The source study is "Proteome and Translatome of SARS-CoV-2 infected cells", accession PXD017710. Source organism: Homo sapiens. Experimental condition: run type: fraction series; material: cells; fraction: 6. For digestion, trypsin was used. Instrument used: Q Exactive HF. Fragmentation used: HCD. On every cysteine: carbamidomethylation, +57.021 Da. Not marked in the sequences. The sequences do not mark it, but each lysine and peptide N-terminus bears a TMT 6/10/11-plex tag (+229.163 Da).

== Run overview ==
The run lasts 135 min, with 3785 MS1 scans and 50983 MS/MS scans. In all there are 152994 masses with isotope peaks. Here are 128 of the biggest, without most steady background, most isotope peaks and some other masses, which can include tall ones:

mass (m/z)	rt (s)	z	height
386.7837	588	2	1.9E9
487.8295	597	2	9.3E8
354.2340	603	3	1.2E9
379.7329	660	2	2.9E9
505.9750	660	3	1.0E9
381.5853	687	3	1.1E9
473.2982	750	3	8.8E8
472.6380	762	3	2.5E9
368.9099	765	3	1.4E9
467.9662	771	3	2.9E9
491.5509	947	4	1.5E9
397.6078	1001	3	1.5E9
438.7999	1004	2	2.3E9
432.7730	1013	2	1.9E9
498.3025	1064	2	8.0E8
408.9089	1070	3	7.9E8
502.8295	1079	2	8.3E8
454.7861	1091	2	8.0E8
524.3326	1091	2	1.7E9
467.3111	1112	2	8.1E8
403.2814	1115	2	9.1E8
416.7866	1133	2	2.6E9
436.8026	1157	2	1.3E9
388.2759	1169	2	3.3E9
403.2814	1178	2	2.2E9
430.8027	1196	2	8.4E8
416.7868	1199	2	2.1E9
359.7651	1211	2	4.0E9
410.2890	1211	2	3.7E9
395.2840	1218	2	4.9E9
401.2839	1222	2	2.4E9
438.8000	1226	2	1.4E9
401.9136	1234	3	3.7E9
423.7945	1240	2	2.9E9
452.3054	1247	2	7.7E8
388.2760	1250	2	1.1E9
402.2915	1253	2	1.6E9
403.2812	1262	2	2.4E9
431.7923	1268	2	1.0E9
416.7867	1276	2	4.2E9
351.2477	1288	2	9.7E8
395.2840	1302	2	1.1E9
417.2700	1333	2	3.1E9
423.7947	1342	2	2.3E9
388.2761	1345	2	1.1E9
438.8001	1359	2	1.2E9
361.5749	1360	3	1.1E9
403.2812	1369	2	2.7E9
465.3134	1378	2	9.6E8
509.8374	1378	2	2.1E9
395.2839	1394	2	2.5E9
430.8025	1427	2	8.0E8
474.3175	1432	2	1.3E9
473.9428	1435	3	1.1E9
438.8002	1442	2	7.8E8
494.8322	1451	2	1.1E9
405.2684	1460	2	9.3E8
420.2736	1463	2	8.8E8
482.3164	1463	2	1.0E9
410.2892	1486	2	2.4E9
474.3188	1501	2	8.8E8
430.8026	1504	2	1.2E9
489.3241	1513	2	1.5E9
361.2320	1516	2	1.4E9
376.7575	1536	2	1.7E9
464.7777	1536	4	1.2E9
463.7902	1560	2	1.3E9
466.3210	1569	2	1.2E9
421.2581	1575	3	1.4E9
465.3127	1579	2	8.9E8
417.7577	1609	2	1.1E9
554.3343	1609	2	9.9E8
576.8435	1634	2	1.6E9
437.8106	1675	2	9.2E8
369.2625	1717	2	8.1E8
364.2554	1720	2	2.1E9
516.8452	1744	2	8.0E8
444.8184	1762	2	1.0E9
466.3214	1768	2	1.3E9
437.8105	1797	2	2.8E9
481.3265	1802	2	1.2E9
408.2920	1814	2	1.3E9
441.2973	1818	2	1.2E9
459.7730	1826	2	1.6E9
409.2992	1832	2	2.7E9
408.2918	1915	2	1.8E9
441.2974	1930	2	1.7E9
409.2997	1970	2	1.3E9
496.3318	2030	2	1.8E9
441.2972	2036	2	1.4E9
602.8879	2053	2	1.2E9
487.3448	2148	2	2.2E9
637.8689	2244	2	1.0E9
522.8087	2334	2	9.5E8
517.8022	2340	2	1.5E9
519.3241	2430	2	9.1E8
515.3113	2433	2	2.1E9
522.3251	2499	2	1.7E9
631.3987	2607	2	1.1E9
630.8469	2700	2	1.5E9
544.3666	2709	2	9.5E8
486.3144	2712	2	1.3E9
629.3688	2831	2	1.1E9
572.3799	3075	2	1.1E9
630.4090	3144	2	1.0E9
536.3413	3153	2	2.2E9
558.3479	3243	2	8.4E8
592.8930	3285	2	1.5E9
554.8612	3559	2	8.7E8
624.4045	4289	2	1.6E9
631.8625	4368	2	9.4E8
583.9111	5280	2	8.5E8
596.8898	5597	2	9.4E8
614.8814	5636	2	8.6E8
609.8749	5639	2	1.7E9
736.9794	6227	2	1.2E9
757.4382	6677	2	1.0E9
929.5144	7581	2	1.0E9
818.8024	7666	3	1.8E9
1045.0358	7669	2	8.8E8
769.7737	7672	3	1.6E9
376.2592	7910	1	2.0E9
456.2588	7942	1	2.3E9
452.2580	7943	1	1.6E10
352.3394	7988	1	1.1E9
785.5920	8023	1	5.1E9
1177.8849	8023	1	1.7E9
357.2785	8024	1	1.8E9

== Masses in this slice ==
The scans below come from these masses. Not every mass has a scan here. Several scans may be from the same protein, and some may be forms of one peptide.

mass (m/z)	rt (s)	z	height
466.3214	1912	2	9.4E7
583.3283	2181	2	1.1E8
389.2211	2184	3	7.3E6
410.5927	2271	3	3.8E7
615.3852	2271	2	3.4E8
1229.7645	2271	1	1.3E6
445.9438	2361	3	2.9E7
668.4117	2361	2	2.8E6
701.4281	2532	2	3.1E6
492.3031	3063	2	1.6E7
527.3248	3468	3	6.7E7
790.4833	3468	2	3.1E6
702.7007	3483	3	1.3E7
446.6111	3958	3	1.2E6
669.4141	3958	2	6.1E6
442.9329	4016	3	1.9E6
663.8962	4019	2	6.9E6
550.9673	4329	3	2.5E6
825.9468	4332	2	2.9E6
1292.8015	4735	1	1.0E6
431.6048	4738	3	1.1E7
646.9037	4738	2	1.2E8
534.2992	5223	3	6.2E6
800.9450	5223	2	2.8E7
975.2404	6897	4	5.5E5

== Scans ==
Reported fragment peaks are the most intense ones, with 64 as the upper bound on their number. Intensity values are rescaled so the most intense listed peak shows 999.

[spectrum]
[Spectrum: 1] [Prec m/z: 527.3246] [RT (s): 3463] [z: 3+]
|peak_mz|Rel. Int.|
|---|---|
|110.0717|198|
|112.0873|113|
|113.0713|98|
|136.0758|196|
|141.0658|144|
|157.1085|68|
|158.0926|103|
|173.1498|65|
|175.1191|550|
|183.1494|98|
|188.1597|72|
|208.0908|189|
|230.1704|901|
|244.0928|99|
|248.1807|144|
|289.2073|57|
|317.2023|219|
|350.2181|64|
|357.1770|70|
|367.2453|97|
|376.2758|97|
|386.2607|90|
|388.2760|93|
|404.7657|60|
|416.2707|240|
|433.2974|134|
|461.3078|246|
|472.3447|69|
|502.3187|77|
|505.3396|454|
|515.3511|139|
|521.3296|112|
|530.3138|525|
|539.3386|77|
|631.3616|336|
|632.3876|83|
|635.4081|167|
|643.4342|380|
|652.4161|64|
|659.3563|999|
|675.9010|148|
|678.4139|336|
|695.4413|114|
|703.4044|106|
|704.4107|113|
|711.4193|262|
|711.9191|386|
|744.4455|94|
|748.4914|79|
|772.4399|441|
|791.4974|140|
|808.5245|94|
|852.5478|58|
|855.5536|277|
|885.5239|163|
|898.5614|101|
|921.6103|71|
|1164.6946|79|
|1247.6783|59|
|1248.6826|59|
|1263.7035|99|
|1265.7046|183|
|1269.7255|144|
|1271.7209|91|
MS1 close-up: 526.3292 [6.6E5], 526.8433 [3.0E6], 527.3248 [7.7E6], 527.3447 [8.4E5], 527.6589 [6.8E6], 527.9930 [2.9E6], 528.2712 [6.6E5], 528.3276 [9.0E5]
Labelled peaks: 175.1191 (y1 +R), 695.4413 (y3 +YK), 808.5245 (y4 +I), 404.7657 (y4^2), 921.6103 (y5 +L), 461.3078 (y5^2), 1164.6946 (y7 +NE), 632.3876 (y8^2 +V), 317.2023 (b1 +S), 416.2707 (b2 +V), 530.3138 (b3 +N), 659.3563 (b4 +E), 772.4399 (b5 +L), 885.5239 (b6 +I), 157.1085 (y1-H2O), 158.0926 (y1-NH3), 515.3511 (y2-NH3), 678.4139 (y3-NH3), 791.4974 (y4-NH3), 289.2073 (a1), 388.2760 (a2), 502.3187 (a3), 631.3616 (a4), 744.4455 (a5), 244.0928 (int NE), 357.1770 (int NEL), 521.3296 (int YK), 112.0873 (Imm-R-NH3), 136.0758 (Imm-Y), 230.1704 (cleaved tag)
Peptide: SVNELIYKR
Probability: 99%
Protein: Large ribosomal subunit protein uL30 (RPL7, P18124)

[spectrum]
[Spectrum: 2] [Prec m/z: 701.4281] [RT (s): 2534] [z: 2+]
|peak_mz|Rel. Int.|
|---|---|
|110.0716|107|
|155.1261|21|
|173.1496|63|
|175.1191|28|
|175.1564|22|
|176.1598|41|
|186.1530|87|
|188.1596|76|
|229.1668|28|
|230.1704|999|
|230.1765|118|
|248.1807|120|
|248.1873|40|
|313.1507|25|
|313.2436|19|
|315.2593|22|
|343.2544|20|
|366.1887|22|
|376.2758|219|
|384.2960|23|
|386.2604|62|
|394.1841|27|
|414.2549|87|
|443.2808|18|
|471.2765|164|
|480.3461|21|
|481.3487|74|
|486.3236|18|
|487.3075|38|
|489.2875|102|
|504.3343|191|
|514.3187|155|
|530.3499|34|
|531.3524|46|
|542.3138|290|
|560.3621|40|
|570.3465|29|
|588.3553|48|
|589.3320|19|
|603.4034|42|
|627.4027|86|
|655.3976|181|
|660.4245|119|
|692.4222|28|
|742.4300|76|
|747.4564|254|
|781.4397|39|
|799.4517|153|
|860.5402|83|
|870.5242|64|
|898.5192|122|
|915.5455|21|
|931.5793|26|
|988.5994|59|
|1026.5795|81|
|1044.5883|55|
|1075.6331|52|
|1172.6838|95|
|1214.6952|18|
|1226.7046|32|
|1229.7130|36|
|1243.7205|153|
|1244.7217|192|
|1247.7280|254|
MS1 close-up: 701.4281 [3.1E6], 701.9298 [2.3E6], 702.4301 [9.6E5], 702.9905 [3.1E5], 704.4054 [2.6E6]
Labelled peaks: 376.2758 (y1 +K), 504.3343 (y2 +Q), 603.4034 (y3 +V), 660.4245 (y4 +G), 747.4564 (y5 +S), 860.5402 (y6 +I), 931.5793 (y7 +A), 988.5994 (y8 +G), 1075.6331 (y9 +S), 414.2549 (b2 +PS), 471.2765 (b3 +G), 542.3138 (b4 +A), 655.3976 (b5 +I), 742.4300 (b6 +S), 799.4517 (b7 +G), 898.5192 (b8 +V), 1026.5795 (b9 +Q), 486.3236 (y2-H2O), 487.3075 (y2-NH3), 781.4397 (b7-H2O), 386.2604 (a2), 443.2808 (a3), 514.3187 (a4), 627.4027 (a5), 870.5242 (a8), 692.4222 (parent-H2O^2), 230.1704 (cleaved tag)
Peptide: PSGAISGVQK
Probability: 99%
Protein: Serine/threonine-protein kinase TBK1 (TBK1, Q9UHD2)

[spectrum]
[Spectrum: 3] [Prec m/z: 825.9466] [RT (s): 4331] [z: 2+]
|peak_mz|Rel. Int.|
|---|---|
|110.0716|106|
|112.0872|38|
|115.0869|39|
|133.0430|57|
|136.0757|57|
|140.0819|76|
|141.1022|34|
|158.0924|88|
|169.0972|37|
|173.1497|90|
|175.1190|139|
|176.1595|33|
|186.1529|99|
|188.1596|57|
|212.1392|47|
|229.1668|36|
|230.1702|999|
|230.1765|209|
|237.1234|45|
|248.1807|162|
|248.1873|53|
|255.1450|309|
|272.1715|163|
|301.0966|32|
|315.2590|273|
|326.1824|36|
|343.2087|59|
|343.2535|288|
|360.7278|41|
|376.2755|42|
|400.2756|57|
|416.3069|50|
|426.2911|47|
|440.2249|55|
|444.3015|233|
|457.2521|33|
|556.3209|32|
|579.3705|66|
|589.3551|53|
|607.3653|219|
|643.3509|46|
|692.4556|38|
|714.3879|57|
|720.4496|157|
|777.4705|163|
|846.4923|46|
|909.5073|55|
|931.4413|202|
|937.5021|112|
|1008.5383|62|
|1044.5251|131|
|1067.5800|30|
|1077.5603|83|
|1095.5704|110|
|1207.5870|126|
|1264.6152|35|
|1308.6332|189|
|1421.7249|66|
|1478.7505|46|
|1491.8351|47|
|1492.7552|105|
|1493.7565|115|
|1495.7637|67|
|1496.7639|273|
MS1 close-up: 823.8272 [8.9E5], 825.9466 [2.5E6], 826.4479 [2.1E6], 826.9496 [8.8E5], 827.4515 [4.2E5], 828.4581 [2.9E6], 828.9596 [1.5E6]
Labelled peaks: 175.1190 (y1 +R), 272.1715 (y2 +P), 343.2087 (y3 +A), 457.2521 (y4 +N), 556.3209 (y5 +V), 643.3509 (y6 +S), 714.3879 (y7 +A), 931.4413 (y9 +GC), 1044.5251 (y10 +L), 1207.5870 (y11 +Y), 1308.6332 (y12 +T), 343.2535 (b1 +L), 444.3015 (b2 +T), 607.3653 (b3 +Y), 720.4496 (b4 +L), 777.4705 (b5 +G), 937.5021 (b6 +C), 1008.5383 (b7 +A), 1095.5704 (b8 +S), 158.0924 (y1-NH3), 255.1450 (y2-NH3), 326.1824 (y3-NH3), 440.2249 (y4-NH3), 426.2911 (b2-H2O), 589.3551 (b3-H2O), 1077.5603 (b8-H2O), 315.2590 (a1), 416.3069 (a2), 579.3705 (a3), 692.4556 (a4), 909.5073 (a6), 1067.5800 (a8), 141.1022 (int AP-CO), 169.0972 (int AP), 112.0872 (Imm-R-NH3), 133.0430 (Imm-C(cam)), 136.0757 (Imm-Y), 230.1702 (cleaved tag)
Peptide: LTYLGCASVNAPR
Probability: 99%
Protein: Rab GTPase-activating protein 1 (RABGAP1, Q9Y3P9)

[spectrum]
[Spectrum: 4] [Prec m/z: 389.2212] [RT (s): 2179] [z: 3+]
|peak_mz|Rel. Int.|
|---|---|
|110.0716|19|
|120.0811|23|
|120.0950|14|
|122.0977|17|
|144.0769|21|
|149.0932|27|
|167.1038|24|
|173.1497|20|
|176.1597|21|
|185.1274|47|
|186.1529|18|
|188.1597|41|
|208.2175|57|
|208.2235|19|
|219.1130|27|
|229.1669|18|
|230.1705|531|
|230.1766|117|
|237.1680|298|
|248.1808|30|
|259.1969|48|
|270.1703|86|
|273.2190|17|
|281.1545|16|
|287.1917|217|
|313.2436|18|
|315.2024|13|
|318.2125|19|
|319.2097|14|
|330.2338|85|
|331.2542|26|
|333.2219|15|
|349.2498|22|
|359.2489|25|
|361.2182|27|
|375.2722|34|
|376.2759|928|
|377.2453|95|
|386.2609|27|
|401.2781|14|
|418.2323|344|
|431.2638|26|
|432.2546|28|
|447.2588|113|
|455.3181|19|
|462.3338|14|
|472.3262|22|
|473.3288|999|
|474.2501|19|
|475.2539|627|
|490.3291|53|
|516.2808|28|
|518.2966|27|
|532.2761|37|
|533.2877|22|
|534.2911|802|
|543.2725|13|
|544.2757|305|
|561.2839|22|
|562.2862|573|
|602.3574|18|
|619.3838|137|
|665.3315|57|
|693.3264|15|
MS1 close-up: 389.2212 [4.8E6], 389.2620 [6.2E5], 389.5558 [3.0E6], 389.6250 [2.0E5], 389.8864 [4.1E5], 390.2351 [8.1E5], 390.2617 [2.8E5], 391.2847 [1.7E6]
Labelled peaks: 376.2759 (y1 +K), 473.3288 (y2 +P), 237.1680 (y2^2), 287.1917 (b1 +G), 418.2323 (b2 +M), 475.2539 (b3 +G), 562.2862 (b4 +S), 693.3264 (b5 +M), 359.2489 (y1-NH3), 455.3181 (y2-H2O), 544.2757 (b4-H2O), 259.1969 (a1), 447.2588 (a3), 534.2911 (a4), 665.3315 (a5), 230.1705 (cleaved tag)
Peptide: GMGSMPK
Probability: 99%
Protein: Coronin-1B (CORO1B, Q9BR76)

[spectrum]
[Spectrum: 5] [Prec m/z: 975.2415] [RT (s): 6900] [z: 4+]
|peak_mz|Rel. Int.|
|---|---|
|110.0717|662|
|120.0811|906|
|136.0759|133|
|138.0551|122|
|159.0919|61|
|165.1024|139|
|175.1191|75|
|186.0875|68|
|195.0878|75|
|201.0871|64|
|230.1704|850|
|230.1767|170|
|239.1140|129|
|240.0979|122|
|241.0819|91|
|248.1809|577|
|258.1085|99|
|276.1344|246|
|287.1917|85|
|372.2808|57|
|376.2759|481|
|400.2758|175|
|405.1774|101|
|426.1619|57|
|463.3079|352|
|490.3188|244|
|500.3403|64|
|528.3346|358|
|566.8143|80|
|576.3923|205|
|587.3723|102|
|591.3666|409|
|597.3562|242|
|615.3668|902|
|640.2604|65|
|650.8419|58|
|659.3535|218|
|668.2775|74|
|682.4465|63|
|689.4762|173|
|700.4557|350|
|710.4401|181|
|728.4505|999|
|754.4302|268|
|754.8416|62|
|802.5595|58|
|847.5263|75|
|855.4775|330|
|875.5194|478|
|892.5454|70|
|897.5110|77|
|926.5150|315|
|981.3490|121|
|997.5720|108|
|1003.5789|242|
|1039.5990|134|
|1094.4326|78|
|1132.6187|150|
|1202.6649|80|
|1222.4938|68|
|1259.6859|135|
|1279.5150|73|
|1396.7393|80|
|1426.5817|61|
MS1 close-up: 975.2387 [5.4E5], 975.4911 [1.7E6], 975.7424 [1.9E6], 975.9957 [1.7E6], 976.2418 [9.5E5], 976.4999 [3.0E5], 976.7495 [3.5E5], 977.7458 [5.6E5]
Labelled peaks: 376.2759 (y1 +K), 490.3188 (y2 +N), 591.3666 (y3 +T), 754.4302 (y4 +Y), 855.4775 (y5 +T), 926.5150 (y6 +A), 1039.5990 (y7 +L), 1202.6649 (y8 +Y), 1259.6859 (y9 +G), 1396.7393 (y10 +H), 287.1917 (b1 +G), 400.2758 (b2 +L), 528.3346 (b3 +Q), 615.3668 (b4 +S), 728.4505 (b5 +I), 875.5194 (b6 +F), 1003.5789 (b7 +Q), 1132.6187 (b8 +E), 597.3562 (b4-H2O), 710.4401 (b5-H2O), 372.2808 (a2), 500.3403 (a3), 587.3723 (a4), 700.4557 (a5), 847.5263 (a6), 186.0875 (int QG), 195.0878 (int HG), 201.0871 (int AE), 239.1140 (int HT), 240.0979 (int QE-H2O), 258.1085 (int QE), 276.1344 (int FQ), 405.1774 (int FQE), 110.0717 (Imm-H), 120.0811 (Imm-F), 136.0759 (Imm-Y), 159.0919 (Imm-W), 230.1704 (cleaved tag)
Peptide: GLQSIFQEQGMAESVHTWQDHGYLATYTNK
Probability: 99%
Protein: Spermine synthase (SMS, P52788)

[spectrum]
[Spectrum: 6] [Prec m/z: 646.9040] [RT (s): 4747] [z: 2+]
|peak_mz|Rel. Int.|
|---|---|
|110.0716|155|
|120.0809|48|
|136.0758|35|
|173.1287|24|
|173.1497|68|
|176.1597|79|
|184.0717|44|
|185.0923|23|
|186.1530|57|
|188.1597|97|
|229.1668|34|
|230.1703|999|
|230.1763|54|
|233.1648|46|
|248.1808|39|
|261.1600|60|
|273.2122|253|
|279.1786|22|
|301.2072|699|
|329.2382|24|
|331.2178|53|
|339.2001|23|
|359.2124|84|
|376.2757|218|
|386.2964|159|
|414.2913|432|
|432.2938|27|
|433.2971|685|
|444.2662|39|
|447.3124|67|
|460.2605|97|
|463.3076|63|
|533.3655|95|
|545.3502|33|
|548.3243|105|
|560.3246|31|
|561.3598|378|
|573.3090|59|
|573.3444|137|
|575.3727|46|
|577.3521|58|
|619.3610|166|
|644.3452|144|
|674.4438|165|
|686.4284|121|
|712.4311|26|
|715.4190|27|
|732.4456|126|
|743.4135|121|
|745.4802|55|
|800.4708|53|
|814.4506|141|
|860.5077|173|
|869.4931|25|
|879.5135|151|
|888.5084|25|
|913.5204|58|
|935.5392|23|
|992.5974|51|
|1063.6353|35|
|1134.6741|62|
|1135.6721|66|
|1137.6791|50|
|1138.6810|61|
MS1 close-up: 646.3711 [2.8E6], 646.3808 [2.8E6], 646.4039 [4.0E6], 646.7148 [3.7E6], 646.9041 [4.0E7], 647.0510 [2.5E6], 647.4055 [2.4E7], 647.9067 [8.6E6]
Labelled peaks: 376.2757 (y1 +K), 433.2971 (y2 +G), 548.3243 (y3 +D), 619.3610 (y4 +A), 732.4456 (y5 +L), 879.5135 (y6 +F), 992.5974 (y7 +I), 301.2072 (b1 +A), 414.2913 (b2 +I), 561.3598 (b3 +F), 674.4438 (b4 +L), 745.4802 (b5 +A), 860.5077 (b6 +D), 715.4190 (y5-NH3), 273.2122 (a1), 386.2964 (a2), 533.3655 (a3), 233.1648 (int IF-CO), 261.1600 (int IF), 120.0809 (Imm-F), 230.1703 (cleaved tag)
Peptide: AIFLADGK
Probability: 99%
Protein: Coronin-1B (CORO1B, Q9BR76)
Likely also present: VDEAVAVLQAHQAK/3 at m/z 646.38, with 444.2662 (b2), 447.3124 (y2), 573.3090 (b3), 575.3727 (y3), 644.3452 (b4), 712.4311 (y4), 743.4135 (b5), 814.4506 (b6), 913.5204 (b7)

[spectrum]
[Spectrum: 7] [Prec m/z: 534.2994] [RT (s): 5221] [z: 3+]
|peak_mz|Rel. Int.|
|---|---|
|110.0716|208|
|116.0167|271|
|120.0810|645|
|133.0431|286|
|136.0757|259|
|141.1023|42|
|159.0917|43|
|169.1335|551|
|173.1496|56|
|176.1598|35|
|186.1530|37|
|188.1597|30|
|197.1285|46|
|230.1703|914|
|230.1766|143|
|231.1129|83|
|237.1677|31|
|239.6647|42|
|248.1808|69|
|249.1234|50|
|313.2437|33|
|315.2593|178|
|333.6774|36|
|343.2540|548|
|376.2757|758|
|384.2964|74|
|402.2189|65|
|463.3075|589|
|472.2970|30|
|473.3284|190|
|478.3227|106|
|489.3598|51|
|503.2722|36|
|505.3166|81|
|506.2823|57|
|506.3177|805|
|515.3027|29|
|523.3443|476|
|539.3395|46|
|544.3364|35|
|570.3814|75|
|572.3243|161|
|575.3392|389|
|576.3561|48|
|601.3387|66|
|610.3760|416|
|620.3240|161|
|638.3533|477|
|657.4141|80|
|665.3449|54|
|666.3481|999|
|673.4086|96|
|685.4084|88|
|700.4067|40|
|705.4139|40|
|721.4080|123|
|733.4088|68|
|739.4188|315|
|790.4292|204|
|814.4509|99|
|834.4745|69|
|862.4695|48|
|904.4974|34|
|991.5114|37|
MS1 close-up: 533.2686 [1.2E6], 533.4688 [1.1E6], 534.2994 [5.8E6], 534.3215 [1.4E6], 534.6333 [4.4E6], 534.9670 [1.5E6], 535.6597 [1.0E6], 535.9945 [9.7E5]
Labelled peaks: 376.2757 (y1 +K), 463.3075 (y2 +S), 610.3760 (y3 +F), 739.4188 (y4 +E), 343.2540 (b1 +L), 506.3177 (b2 +Y), 666.3481 (b3 +C), 862.4695 (b5 +PV), 991.5114 (b6 +E), 721.4080 (y4-H2O), 315.2593 (a1), 478.3227 (a2), 638.3533 (a3), 834.4745 (a5), 169.1335 (int PV-CO), 197.1285 (int PV), 120.0810 (Imm-F), 133.0431 (Imm-C(cam)), 136.0757 (Imm-Y), 230.1703 (cleaved tag)
Peptide: LYCPVEFSK
Probability: 99%
Protein: Spermine synthase (SMS, P52788)

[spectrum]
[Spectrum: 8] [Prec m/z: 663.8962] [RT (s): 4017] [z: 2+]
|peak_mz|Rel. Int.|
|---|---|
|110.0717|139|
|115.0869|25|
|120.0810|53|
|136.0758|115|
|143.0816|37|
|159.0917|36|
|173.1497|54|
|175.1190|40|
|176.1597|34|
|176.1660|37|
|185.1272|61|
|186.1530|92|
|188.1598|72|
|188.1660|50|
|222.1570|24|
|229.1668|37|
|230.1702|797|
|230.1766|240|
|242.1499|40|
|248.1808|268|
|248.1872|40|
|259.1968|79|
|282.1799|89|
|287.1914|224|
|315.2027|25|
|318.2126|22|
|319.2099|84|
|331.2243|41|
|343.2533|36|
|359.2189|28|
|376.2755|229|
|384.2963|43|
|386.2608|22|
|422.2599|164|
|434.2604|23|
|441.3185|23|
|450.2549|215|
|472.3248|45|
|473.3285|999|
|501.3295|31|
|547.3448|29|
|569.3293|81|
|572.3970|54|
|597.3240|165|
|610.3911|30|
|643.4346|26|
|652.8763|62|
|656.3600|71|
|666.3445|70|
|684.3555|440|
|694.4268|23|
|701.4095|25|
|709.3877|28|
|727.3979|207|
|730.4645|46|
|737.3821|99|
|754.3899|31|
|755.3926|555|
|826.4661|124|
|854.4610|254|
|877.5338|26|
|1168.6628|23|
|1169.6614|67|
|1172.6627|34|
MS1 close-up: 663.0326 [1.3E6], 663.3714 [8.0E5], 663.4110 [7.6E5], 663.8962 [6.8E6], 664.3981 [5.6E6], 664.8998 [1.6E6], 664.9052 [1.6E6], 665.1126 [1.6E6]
Labelled peaks: 376.2755 (y1 +K), 473.3285 (y2 +P), 572.3970 (y3 +V), 643.4346 (y4 +A), 730.4645 (y5 +S), 877.5338 (y6 +F), 287.1914 (b1 +G), 450.2549 (b2 +Y), 597.3240 (b3 +F), 684.3555 (b4 +S), 755.3926 (b5 +A), 854.4610 (b6 +V), 666.3445 (b4-H2O), 737.3821 (b5-H2O), 259.1968 (a1), 422.2599 (a2), 569.3293 (a3), 656.3600 (a4), 727.3979 (a5), 826.4661 (a6), 120.0810 (Imm-F), 136.0758 (Imm-Y), 230.1702 (cleaved tag)
Peptide: GYFSAVPK
Probability: 99%
Protein: Rab GTPase-activating protein 1 (RABGAP1, Q9Y3P9)

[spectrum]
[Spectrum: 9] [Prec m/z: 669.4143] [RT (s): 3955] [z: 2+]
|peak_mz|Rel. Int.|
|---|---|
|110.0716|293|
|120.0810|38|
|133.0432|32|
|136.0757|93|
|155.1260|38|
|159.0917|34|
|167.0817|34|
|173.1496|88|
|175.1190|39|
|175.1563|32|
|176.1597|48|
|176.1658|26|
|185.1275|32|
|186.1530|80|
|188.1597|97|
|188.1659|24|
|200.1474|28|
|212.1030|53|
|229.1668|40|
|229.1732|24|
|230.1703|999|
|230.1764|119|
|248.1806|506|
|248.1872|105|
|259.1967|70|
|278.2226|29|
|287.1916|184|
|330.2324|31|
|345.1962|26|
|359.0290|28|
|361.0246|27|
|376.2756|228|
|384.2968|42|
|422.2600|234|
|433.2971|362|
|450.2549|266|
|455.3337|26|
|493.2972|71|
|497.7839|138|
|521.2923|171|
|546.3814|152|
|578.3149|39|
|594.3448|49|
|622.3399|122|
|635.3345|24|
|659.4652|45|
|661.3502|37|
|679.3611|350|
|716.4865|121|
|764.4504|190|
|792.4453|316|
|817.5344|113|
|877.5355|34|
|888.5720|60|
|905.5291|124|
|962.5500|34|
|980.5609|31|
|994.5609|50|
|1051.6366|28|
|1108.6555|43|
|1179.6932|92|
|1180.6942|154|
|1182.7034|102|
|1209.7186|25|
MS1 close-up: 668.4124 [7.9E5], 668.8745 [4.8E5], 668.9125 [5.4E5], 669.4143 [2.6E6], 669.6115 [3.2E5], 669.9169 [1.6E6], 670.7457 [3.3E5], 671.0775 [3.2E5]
Labelled peaks: 376.2756 (y1 +K), 433.2971 (y2 +G), 546.3814 (y3 +I), 659.4652 (y4 +L), 330.2324 (y4^2), 716.4865 (y5 +G), 817.5344 (y6 +T), 888.5720 (y7 +A), 1051.6366 (y8 +Y), 287.1916 (b1 +G), 450.2549 (b2 +Y), 521.2923 (b3 +A), 622.3399 (b4 +T), 679.3611 (b5 +G), 792.4453 (b6 +L), 905.5291 (b7 +I), 962.5500 (b8 +G), 661.3502 (b5-H2O), 259.1967 (a1), 422.2600 (a2), 493.2972 (a3), 594.3448 (a4), 764.4504 (a6), 877.5355 (a7), 136.0757 (Imm-Y), 230.1703 (cleaved tag)
Peptide: GYATGLIGK
Probability: 99%
Protein: Arylsulfatase L (ARSL, P51690) (or a close relative)

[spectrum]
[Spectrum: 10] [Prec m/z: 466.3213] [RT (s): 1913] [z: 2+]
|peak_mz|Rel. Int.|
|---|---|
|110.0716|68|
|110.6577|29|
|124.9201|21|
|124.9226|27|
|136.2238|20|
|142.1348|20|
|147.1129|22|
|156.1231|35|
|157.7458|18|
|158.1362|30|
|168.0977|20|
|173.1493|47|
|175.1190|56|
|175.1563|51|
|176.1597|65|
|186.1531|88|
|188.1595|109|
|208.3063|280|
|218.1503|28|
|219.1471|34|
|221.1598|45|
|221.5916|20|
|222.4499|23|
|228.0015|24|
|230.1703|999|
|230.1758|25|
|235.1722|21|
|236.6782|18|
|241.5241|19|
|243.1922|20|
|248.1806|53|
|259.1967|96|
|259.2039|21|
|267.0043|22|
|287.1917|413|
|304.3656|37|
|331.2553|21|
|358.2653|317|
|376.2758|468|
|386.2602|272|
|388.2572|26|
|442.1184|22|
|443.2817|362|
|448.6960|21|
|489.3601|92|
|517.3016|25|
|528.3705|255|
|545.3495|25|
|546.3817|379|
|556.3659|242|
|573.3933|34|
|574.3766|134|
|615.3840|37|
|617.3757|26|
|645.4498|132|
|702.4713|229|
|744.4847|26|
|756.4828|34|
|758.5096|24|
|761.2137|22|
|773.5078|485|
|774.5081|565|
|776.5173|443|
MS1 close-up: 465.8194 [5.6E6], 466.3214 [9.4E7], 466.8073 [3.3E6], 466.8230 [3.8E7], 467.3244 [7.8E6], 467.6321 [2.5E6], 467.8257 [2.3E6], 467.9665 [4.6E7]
Labelled peaks: none made
Peptide: no confident match

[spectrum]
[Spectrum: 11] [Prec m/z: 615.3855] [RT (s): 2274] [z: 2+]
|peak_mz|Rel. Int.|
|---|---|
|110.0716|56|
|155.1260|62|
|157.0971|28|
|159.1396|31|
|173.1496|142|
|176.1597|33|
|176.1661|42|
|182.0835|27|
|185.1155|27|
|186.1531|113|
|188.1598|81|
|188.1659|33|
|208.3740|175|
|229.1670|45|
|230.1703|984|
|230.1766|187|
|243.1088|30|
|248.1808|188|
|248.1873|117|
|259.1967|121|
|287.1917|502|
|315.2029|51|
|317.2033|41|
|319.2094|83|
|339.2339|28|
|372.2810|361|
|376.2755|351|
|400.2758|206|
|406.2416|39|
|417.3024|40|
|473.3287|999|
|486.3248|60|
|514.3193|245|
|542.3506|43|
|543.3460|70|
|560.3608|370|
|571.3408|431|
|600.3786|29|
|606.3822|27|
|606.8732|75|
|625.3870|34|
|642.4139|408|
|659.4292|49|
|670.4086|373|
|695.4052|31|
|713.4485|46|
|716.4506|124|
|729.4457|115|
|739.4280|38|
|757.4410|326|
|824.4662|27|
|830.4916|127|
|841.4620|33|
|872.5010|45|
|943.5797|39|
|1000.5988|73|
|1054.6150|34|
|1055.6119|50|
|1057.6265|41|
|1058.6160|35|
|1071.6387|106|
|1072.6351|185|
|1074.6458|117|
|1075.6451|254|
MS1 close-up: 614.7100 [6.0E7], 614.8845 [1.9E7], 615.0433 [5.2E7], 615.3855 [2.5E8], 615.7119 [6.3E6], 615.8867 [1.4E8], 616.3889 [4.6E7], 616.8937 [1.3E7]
Labelled peaks: 376.2755 (y1 +K), 473.3287 (y2 +P), 560.3608 (y3 +S), 659.4292 (y4 +V), 716.4506 (y5 +G), 830.4916 (y6 +N), 943.5797 (y7 +I), 287.1917 (b1 +G), 400.2758 (b2 +I), 514.3193 (b3 +N), 571.3408 (b4 +G), 670.4086 (b5 +V), 757.4410 (b6 +S), 542.3506 (y3-H2O), 739.4280 (b6-H2O), 259.1967 (a1), 372.2810 (a2), 486.3248 (a3), 543.3460 (a4), 642.4139 (a5), 729.4457 (a6), 606.3822 (parent-H2O^2), 606.8732 (parent-NH3^2), 157.0971 (int GV), 230.1703 (cleaved tag)
Peptide: GINGVSPK
Probability: 99%
Protein: Large ribosomal subunit protein uL30 (RPL7, P18124)

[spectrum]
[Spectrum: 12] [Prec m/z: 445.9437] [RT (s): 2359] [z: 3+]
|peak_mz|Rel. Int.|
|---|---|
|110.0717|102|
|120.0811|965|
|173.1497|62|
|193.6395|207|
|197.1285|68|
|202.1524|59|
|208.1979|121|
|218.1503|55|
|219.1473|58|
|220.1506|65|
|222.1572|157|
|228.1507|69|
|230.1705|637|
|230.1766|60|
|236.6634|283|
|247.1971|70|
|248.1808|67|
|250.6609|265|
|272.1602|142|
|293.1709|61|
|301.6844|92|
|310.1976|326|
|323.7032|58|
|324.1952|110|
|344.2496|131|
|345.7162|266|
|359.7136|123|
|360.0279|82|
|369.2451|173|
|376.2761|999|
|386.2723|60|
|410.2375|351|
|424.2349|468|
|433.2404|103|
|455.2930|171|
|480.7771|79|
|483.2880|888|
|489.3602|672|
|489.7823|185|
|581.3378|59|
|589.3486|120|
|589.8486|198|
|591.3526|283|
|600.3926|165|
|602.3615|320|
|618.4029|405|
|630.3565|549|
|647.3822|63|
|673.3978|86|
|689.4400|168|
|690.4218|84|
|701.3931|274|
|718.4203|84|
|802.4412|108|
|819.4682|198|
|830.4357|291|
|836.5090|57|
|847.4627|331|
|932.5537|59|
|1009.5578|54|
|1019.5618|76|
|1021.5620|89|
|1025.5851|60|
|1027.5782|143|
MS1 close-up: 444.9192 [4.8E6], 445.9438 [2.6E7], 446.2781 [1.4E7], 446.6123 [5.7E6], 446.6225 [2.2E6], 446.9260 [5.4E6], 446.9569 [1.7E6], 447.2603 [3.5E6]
Labelled peaks: 376.2761 (y1 +K), 489.3602 (y2 +L), 618.4029 (y3 +E), 689.4400 (y4 +A), 836.5090 (y5 +F), 386.2723 (b1 +R), 193.6395 (b1^2), 250.6609 (b2^2 +N), 647.3822 (b3 +F), 324.1952 (b3^2), 718.4203 (b4 +A), 359.7136 (b4^2), 847.4627 (b5 +E), 424.2349 (b5^2), 480.7771 (b6^2 +L), 600.3926 (y3-H2O), 483.2880 (b2-NH3), 630.3565 (b3-NH3), 701.3931 (b4-NH3), 830.4357 (b5-NH3), 690.4218 (a4), 819.4682 (a5), 120.0811 (Imm-F), 230.1705 (cleaved tag)
Peptide: RNFAELK
Probability: 99%
Protein: Large ribosomal subunit protein uL30 (RPL7, P18124)

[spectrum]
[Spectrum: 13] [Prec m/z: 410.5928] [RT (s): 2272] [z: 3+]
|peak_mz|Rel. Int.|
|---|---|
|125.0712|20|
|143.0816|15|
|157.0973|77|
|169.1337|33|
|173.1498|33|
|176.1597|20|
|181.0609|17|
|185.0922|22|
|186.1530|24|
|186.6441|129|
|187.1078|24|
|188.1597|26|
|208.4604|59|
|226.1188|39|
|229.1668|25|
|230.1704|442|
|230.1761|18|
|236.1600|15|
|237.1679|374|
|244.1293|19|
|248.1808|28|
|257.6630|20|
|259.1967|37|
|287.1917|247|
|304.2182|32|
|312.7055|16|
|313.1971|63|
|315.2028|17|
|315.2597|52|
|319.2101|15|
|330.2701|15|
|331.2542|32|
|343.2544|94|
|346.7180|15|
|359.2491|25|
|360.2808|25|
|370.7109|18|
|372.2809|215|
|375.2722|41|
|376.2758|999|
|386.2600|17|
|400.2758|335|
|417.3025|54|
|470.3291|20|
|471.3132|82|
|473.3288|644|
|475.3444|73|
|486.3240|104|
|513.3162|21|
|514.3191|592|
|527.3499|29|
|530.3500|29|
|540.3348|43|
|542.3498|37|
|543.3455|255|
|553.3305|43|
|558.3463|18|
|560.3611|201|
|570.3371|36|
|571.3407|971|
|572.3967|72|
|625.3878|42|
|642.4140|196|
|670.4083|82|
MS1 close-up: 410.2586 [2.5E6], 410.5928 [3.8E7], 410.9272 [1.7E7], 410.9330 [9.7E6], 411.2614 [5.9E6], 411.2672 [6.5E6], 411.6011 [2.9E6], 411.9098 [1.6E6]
Same neutral mass as scan 11, in a different charge state and at about the same time. Shared peaks include scan 11's b1, b2, b3, b4, b5, y1, y2 and y3.
Labelled peaks: 376.2758 (y1 +K), 473.3288 (y2 +P), 237.1679 (y2^2), 560.3611 (y3 +S), 287.1917 (b1 +G), 400.2758 (b2 +I), 514.3191 (b3 +N), 571.3407 (b4 +G), 670.4083 (b5 +V), 359.2491 (y1-NH3), 542.3498 (y3-H2O), 553.3305 (b4-H2O), 259.1967 (a1), 372.2809 (a2), 486.3240 (a3), 543.3455 (a4), 642.4140 (a5), 157.0973 (int GV), 185.0922 (int SP), 187.1078 (int VS), 226.1188 (int GVS-H2O), 244.1293 (int GVS), 230.1704 (cleaved tag)
Peptide: GINGVSPK
Probability: 99%
Protein: Large ribosomal subunit protein uL30 (RPL7, P18124)

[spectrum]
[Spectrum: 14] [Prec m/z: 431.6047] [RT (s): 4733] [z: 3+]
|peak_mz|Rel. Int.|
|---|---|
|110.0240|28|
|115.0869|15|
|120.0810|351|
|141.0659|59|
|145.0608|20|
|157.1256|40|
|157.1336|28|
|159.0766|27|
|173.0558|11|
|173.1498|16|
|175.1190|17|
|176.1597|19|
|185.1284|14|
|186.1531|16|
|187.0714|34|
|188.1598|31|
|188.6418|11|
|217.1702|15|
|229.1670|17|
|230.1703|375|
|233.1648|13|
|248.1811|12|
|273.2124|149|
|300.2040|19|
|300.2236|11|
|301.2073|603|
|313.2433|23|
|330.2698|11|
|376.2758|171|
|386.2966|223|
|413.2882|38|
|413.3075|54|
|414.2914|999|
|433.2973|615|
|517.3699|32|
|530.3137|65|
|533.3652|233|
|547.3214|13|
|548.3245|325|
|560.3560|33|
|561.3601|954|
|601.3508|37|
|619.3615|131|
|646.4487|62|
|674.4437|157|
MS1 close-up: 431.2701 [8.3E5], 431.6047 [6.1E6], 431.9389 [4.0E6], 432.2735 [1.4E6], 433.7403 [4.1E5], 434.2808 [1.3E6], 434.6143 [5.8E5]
Same neutral mass as scan 6, at another charge and at about the same time. The peaks in common include scan 6's b1, b2, b3, b4, y1, y2, y3 and y4.
Labelled peaks: 376.2758 (y1 +K), 188.6418 (y1^2), 433.2973 (y2 +G), 548.3245 (y3 +D), 619.3615 (y4 +A), 301.2073 (b1 +A), 414.2914 (b2 +I), 561.3601 (b3 +F), 674.4437 (b4 +L), 530.3137 (y3-H2O), 601.3508 (y4-H2O), 273.2124 (a1), 386.2966 (a2), 533.3652 (a3), 646.4487 (a4), 145.0608 (int DG-CO), 157.1336 (int LA-CO), 159.0766 (int AD-CO), 173.0558 (int DG), 185.1284 (int LA), 187.0714 (int AD), 120.0810 (Imm-F), 230.1703 (cleaved tag)
Peptide: AIFLADGK
Probability: 99%
Protein: Coronin-1B (CORO1B, Q9BR76)

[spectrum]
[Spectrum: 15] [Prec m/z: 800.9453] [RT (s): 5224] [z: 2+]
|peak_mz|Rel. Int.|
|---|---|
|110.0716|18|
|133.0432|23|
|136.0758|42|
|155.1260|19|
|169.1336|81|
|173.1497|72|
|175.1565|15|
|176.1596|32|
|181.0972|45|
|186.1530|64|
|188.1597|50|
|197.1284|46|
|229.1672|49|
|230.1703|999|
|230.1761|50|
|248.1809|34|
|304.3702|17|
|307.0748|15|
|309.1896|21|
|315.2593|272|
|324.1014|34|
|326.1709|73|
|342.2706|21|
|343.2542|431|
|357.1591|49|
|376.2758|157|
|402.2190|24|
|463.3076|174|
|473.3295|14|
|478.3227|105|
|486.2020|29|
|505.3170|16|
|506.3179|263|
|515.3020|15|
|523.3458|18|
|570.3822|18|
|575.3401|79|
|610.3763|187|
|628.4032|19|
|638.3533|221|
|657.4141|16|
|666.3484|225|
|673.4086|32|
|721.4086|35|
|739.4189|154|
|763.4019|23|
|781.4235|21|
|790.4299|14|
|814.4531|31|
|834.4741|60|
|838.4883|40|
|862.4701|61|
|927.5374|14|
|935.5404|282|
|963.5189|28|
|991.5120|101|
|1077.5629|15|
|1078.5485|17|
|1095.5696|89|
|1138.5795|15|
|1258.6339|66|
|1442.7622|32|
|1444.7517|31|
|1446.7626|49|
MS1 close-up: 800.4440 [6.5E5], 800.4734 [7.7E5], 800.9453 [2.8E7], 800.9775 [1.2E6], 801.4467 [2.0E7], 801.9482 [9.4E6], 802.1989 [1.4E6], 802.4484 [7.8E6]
Same neutral mass as scan 7, in a different charge state and at about the same time. The peaks in common include scan 7's b2, b3, b5, b6, y1, y2, y3 and y4.
Labelled peaks: 376.2758 (y1 +K), 463.3076 (y2 +S), 610.3763 (y3 +F), 739.4189 (y4 +E), 838.4883 (y5 +V), 935.5404 (y6 +P), 1095.5696 (y7 +C), 1258.6339 (y8 +Y), 343.2542 (b1 +L), 506.3179 (b2 +Y), 666.3484 (b3 +C), 763.4019 (b4 +P), 862.4701 (b5 +V), 991.5120 (b6 +E), 1138.5795 (b7 +F), 721.4086 (y4-H2O), 1077.5629 (y7-H2O), 1078.5485 (y7-NH3), 315.2593 (a1), 478.3227 (a2), 638.3533 (a3), 834.4741 (a5), 963.5189 (a6), 169.1336 (int PV-CO), 197.1284 (int PV), 324.1014 (int YC), 326.1709 (int PVE), 357.1591 (int CPV), 486.2020 (int CPVE), 133.0432 (Imm-C(cam)), 136.0758 (Imm-Y), 230.1703 (cleaved tag)
Peptide: LYCPVEFSK
Probability: 99%
Protein: Spermine synthase (SMS, P52788)

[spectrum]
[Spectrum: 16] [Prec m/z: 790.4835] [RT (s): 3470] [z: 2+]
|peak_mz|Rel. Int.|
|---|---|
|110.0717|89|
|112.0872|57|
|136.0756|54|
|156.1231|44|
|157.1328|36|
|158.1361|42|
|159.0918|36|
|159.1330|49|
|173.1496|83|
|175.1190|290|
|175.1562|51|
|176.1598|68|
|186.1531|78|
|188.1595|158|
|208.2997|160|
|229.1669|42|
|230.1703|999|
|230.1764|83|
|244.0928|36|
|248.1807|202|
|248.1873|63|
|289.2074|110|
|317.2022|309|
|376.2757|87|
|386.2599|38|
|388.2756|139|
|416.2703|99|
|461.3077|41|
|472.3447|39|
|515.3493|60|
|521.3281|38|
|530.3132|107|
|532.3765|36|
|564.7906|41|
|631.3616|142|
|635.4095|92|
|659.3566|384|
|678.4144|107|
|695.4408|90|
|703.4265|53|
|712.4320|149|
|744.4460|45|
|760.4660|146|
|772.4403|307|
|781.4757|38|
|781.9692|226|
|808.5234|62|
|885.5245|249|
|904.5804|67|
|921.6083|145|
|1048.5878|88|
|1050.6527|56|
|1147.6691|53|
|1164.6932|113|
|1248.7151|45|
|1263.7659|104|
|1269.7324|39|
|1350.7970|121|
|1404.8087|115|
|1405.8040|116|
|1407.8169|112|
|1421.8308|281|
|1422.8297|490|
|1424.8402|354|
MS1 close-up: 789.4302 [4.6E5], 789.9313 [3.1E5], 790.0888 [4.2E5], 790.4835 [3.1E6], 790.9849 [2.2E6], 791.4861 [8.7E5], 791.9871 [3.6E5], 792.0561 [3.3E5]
Same neutral mass as scan 1, at another charge and at about the same time. Recurring here: scan 1's b5, b6, y1, y3, y4, y5, y5^2 and y7.
Labelled peaks: 175.1190 (y1 +R), 532.3765 (y2 +K), 695.4408 (y3 +Y), 808.5234 (y4 +I), 921.6083 (y5 +L), 461.3077 (y5^2), 1050.6527 (y6 +E), 1164.6932 (y7 +N), 1263.7659 (y8 +V), 317.2022 (b1 +S), 416.2703 (b2 +V), 530.3132 (b3 +N), 659.3566 (b4 +E), 772.4403 (b5 +L), 885.5245 (b6 +I), 1048.5878 (b7 +Y), 703.4265 (b8^2 +K), 515.3493 (y2-NH3), 678.4144 (y3-NH3), 904.5804 (y5-NH3), 1147.6691 (y7-NH3), 289.2074 (a1), 388.2756 (a2), 631.3616 (a4), 744.4460 (a5), 781.4757 (parent-H2O^2), 781.9692 (parent-NH3^2), 244.0928 (int NE), 521.3281 (int YK), 112.0872 (Imm-R-NH3), 136.0756 (Imm-Y), 230.1703 (cleaved tag)
Peptide: SVNELIYKR
Probability: 99%
Protein: Large ribosomal subunit protein uL30 (RPL7, P18124)

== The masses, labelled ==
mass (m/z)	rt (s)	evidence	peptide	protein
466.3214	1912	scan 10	unknown	-
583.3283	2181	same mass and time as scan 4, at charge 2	GMGSMPK	CORO1B
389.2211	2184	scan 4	GMGSMPK	CORO1B
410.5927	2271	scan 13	GINGVSPK	RPL7
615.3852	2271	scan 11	GINGVSPK	RPL7
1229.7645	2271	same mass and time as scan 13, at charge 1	GINGVSPK	RPL7
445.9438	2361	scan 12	RNFAELK	RPL7
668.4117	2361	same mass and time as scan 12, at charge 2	RNFAELK	RPL7
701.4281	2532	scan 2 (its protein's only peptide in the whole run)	PSGAISGVQK	TBK1 (rests on one peptide)
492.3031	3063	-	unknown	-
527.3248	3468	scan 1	SVNELIYKR	RPL7
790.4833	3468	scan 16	SVNELIYKR	RPL7
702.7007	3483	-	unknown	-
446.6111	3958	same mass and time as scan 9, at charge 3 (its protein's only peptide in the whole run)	GYATGLIGK	ARSL (or a close relative) (rests on one peptide)
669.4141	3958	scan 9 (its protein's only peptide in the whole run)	GYATGLIGK	ARSL (or a close relative) (rests on one peptide)
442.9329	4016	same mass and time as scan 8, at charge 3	GYFSAVPK	RABGAP1
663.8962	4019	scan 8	GYFSAVPK	RABGAP1
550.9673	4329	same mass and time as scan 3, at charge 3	LTYLGCASVNAPR	RABGAP1
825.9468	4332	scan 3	LTYLGCASVNAPR	RABGAP1
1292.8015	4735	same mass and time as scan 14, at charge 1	AIFLADGK	CORO1B
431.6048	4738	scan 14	AIFLADGK	CORO1B
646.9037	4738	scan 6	AIFLADGK	CORO1B
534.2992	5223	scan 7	LYCPVEFSK	SMS
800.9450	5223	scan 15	LYCPVEFSK	SMS
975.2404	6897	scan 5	GLQSIFQEQGMAESVHTWQDHGYLATYTNK	SMS

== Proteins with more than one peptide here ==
- Scans 1, 11, 12, 13 and 16: 3 peptides of Large ribosomal subunit protein uL30 (RPL7, P18124). These scans cover residues 23-29, 97-104 and 149-157 of its 248 residues.
- Scans 3 and 8: 2 peptides of Rab GTPase-activating protein 1 (RABGAP1, Q9Y3P9). These scans cover residues 150-162 and 305-312 of its 1069 residues.
- Scans 4, 6 and 14: 2 peptides of Coronin-1B (CORO1B, Q9BR76). These scans cover residues 226-233 and 318-324 of its 489 residues.
- Scans 5, 7 and 15: 2 peptides of Spermine synthase (SMS, P52788). These scans cover residues 25-54 and 335-343 of its 366 residues.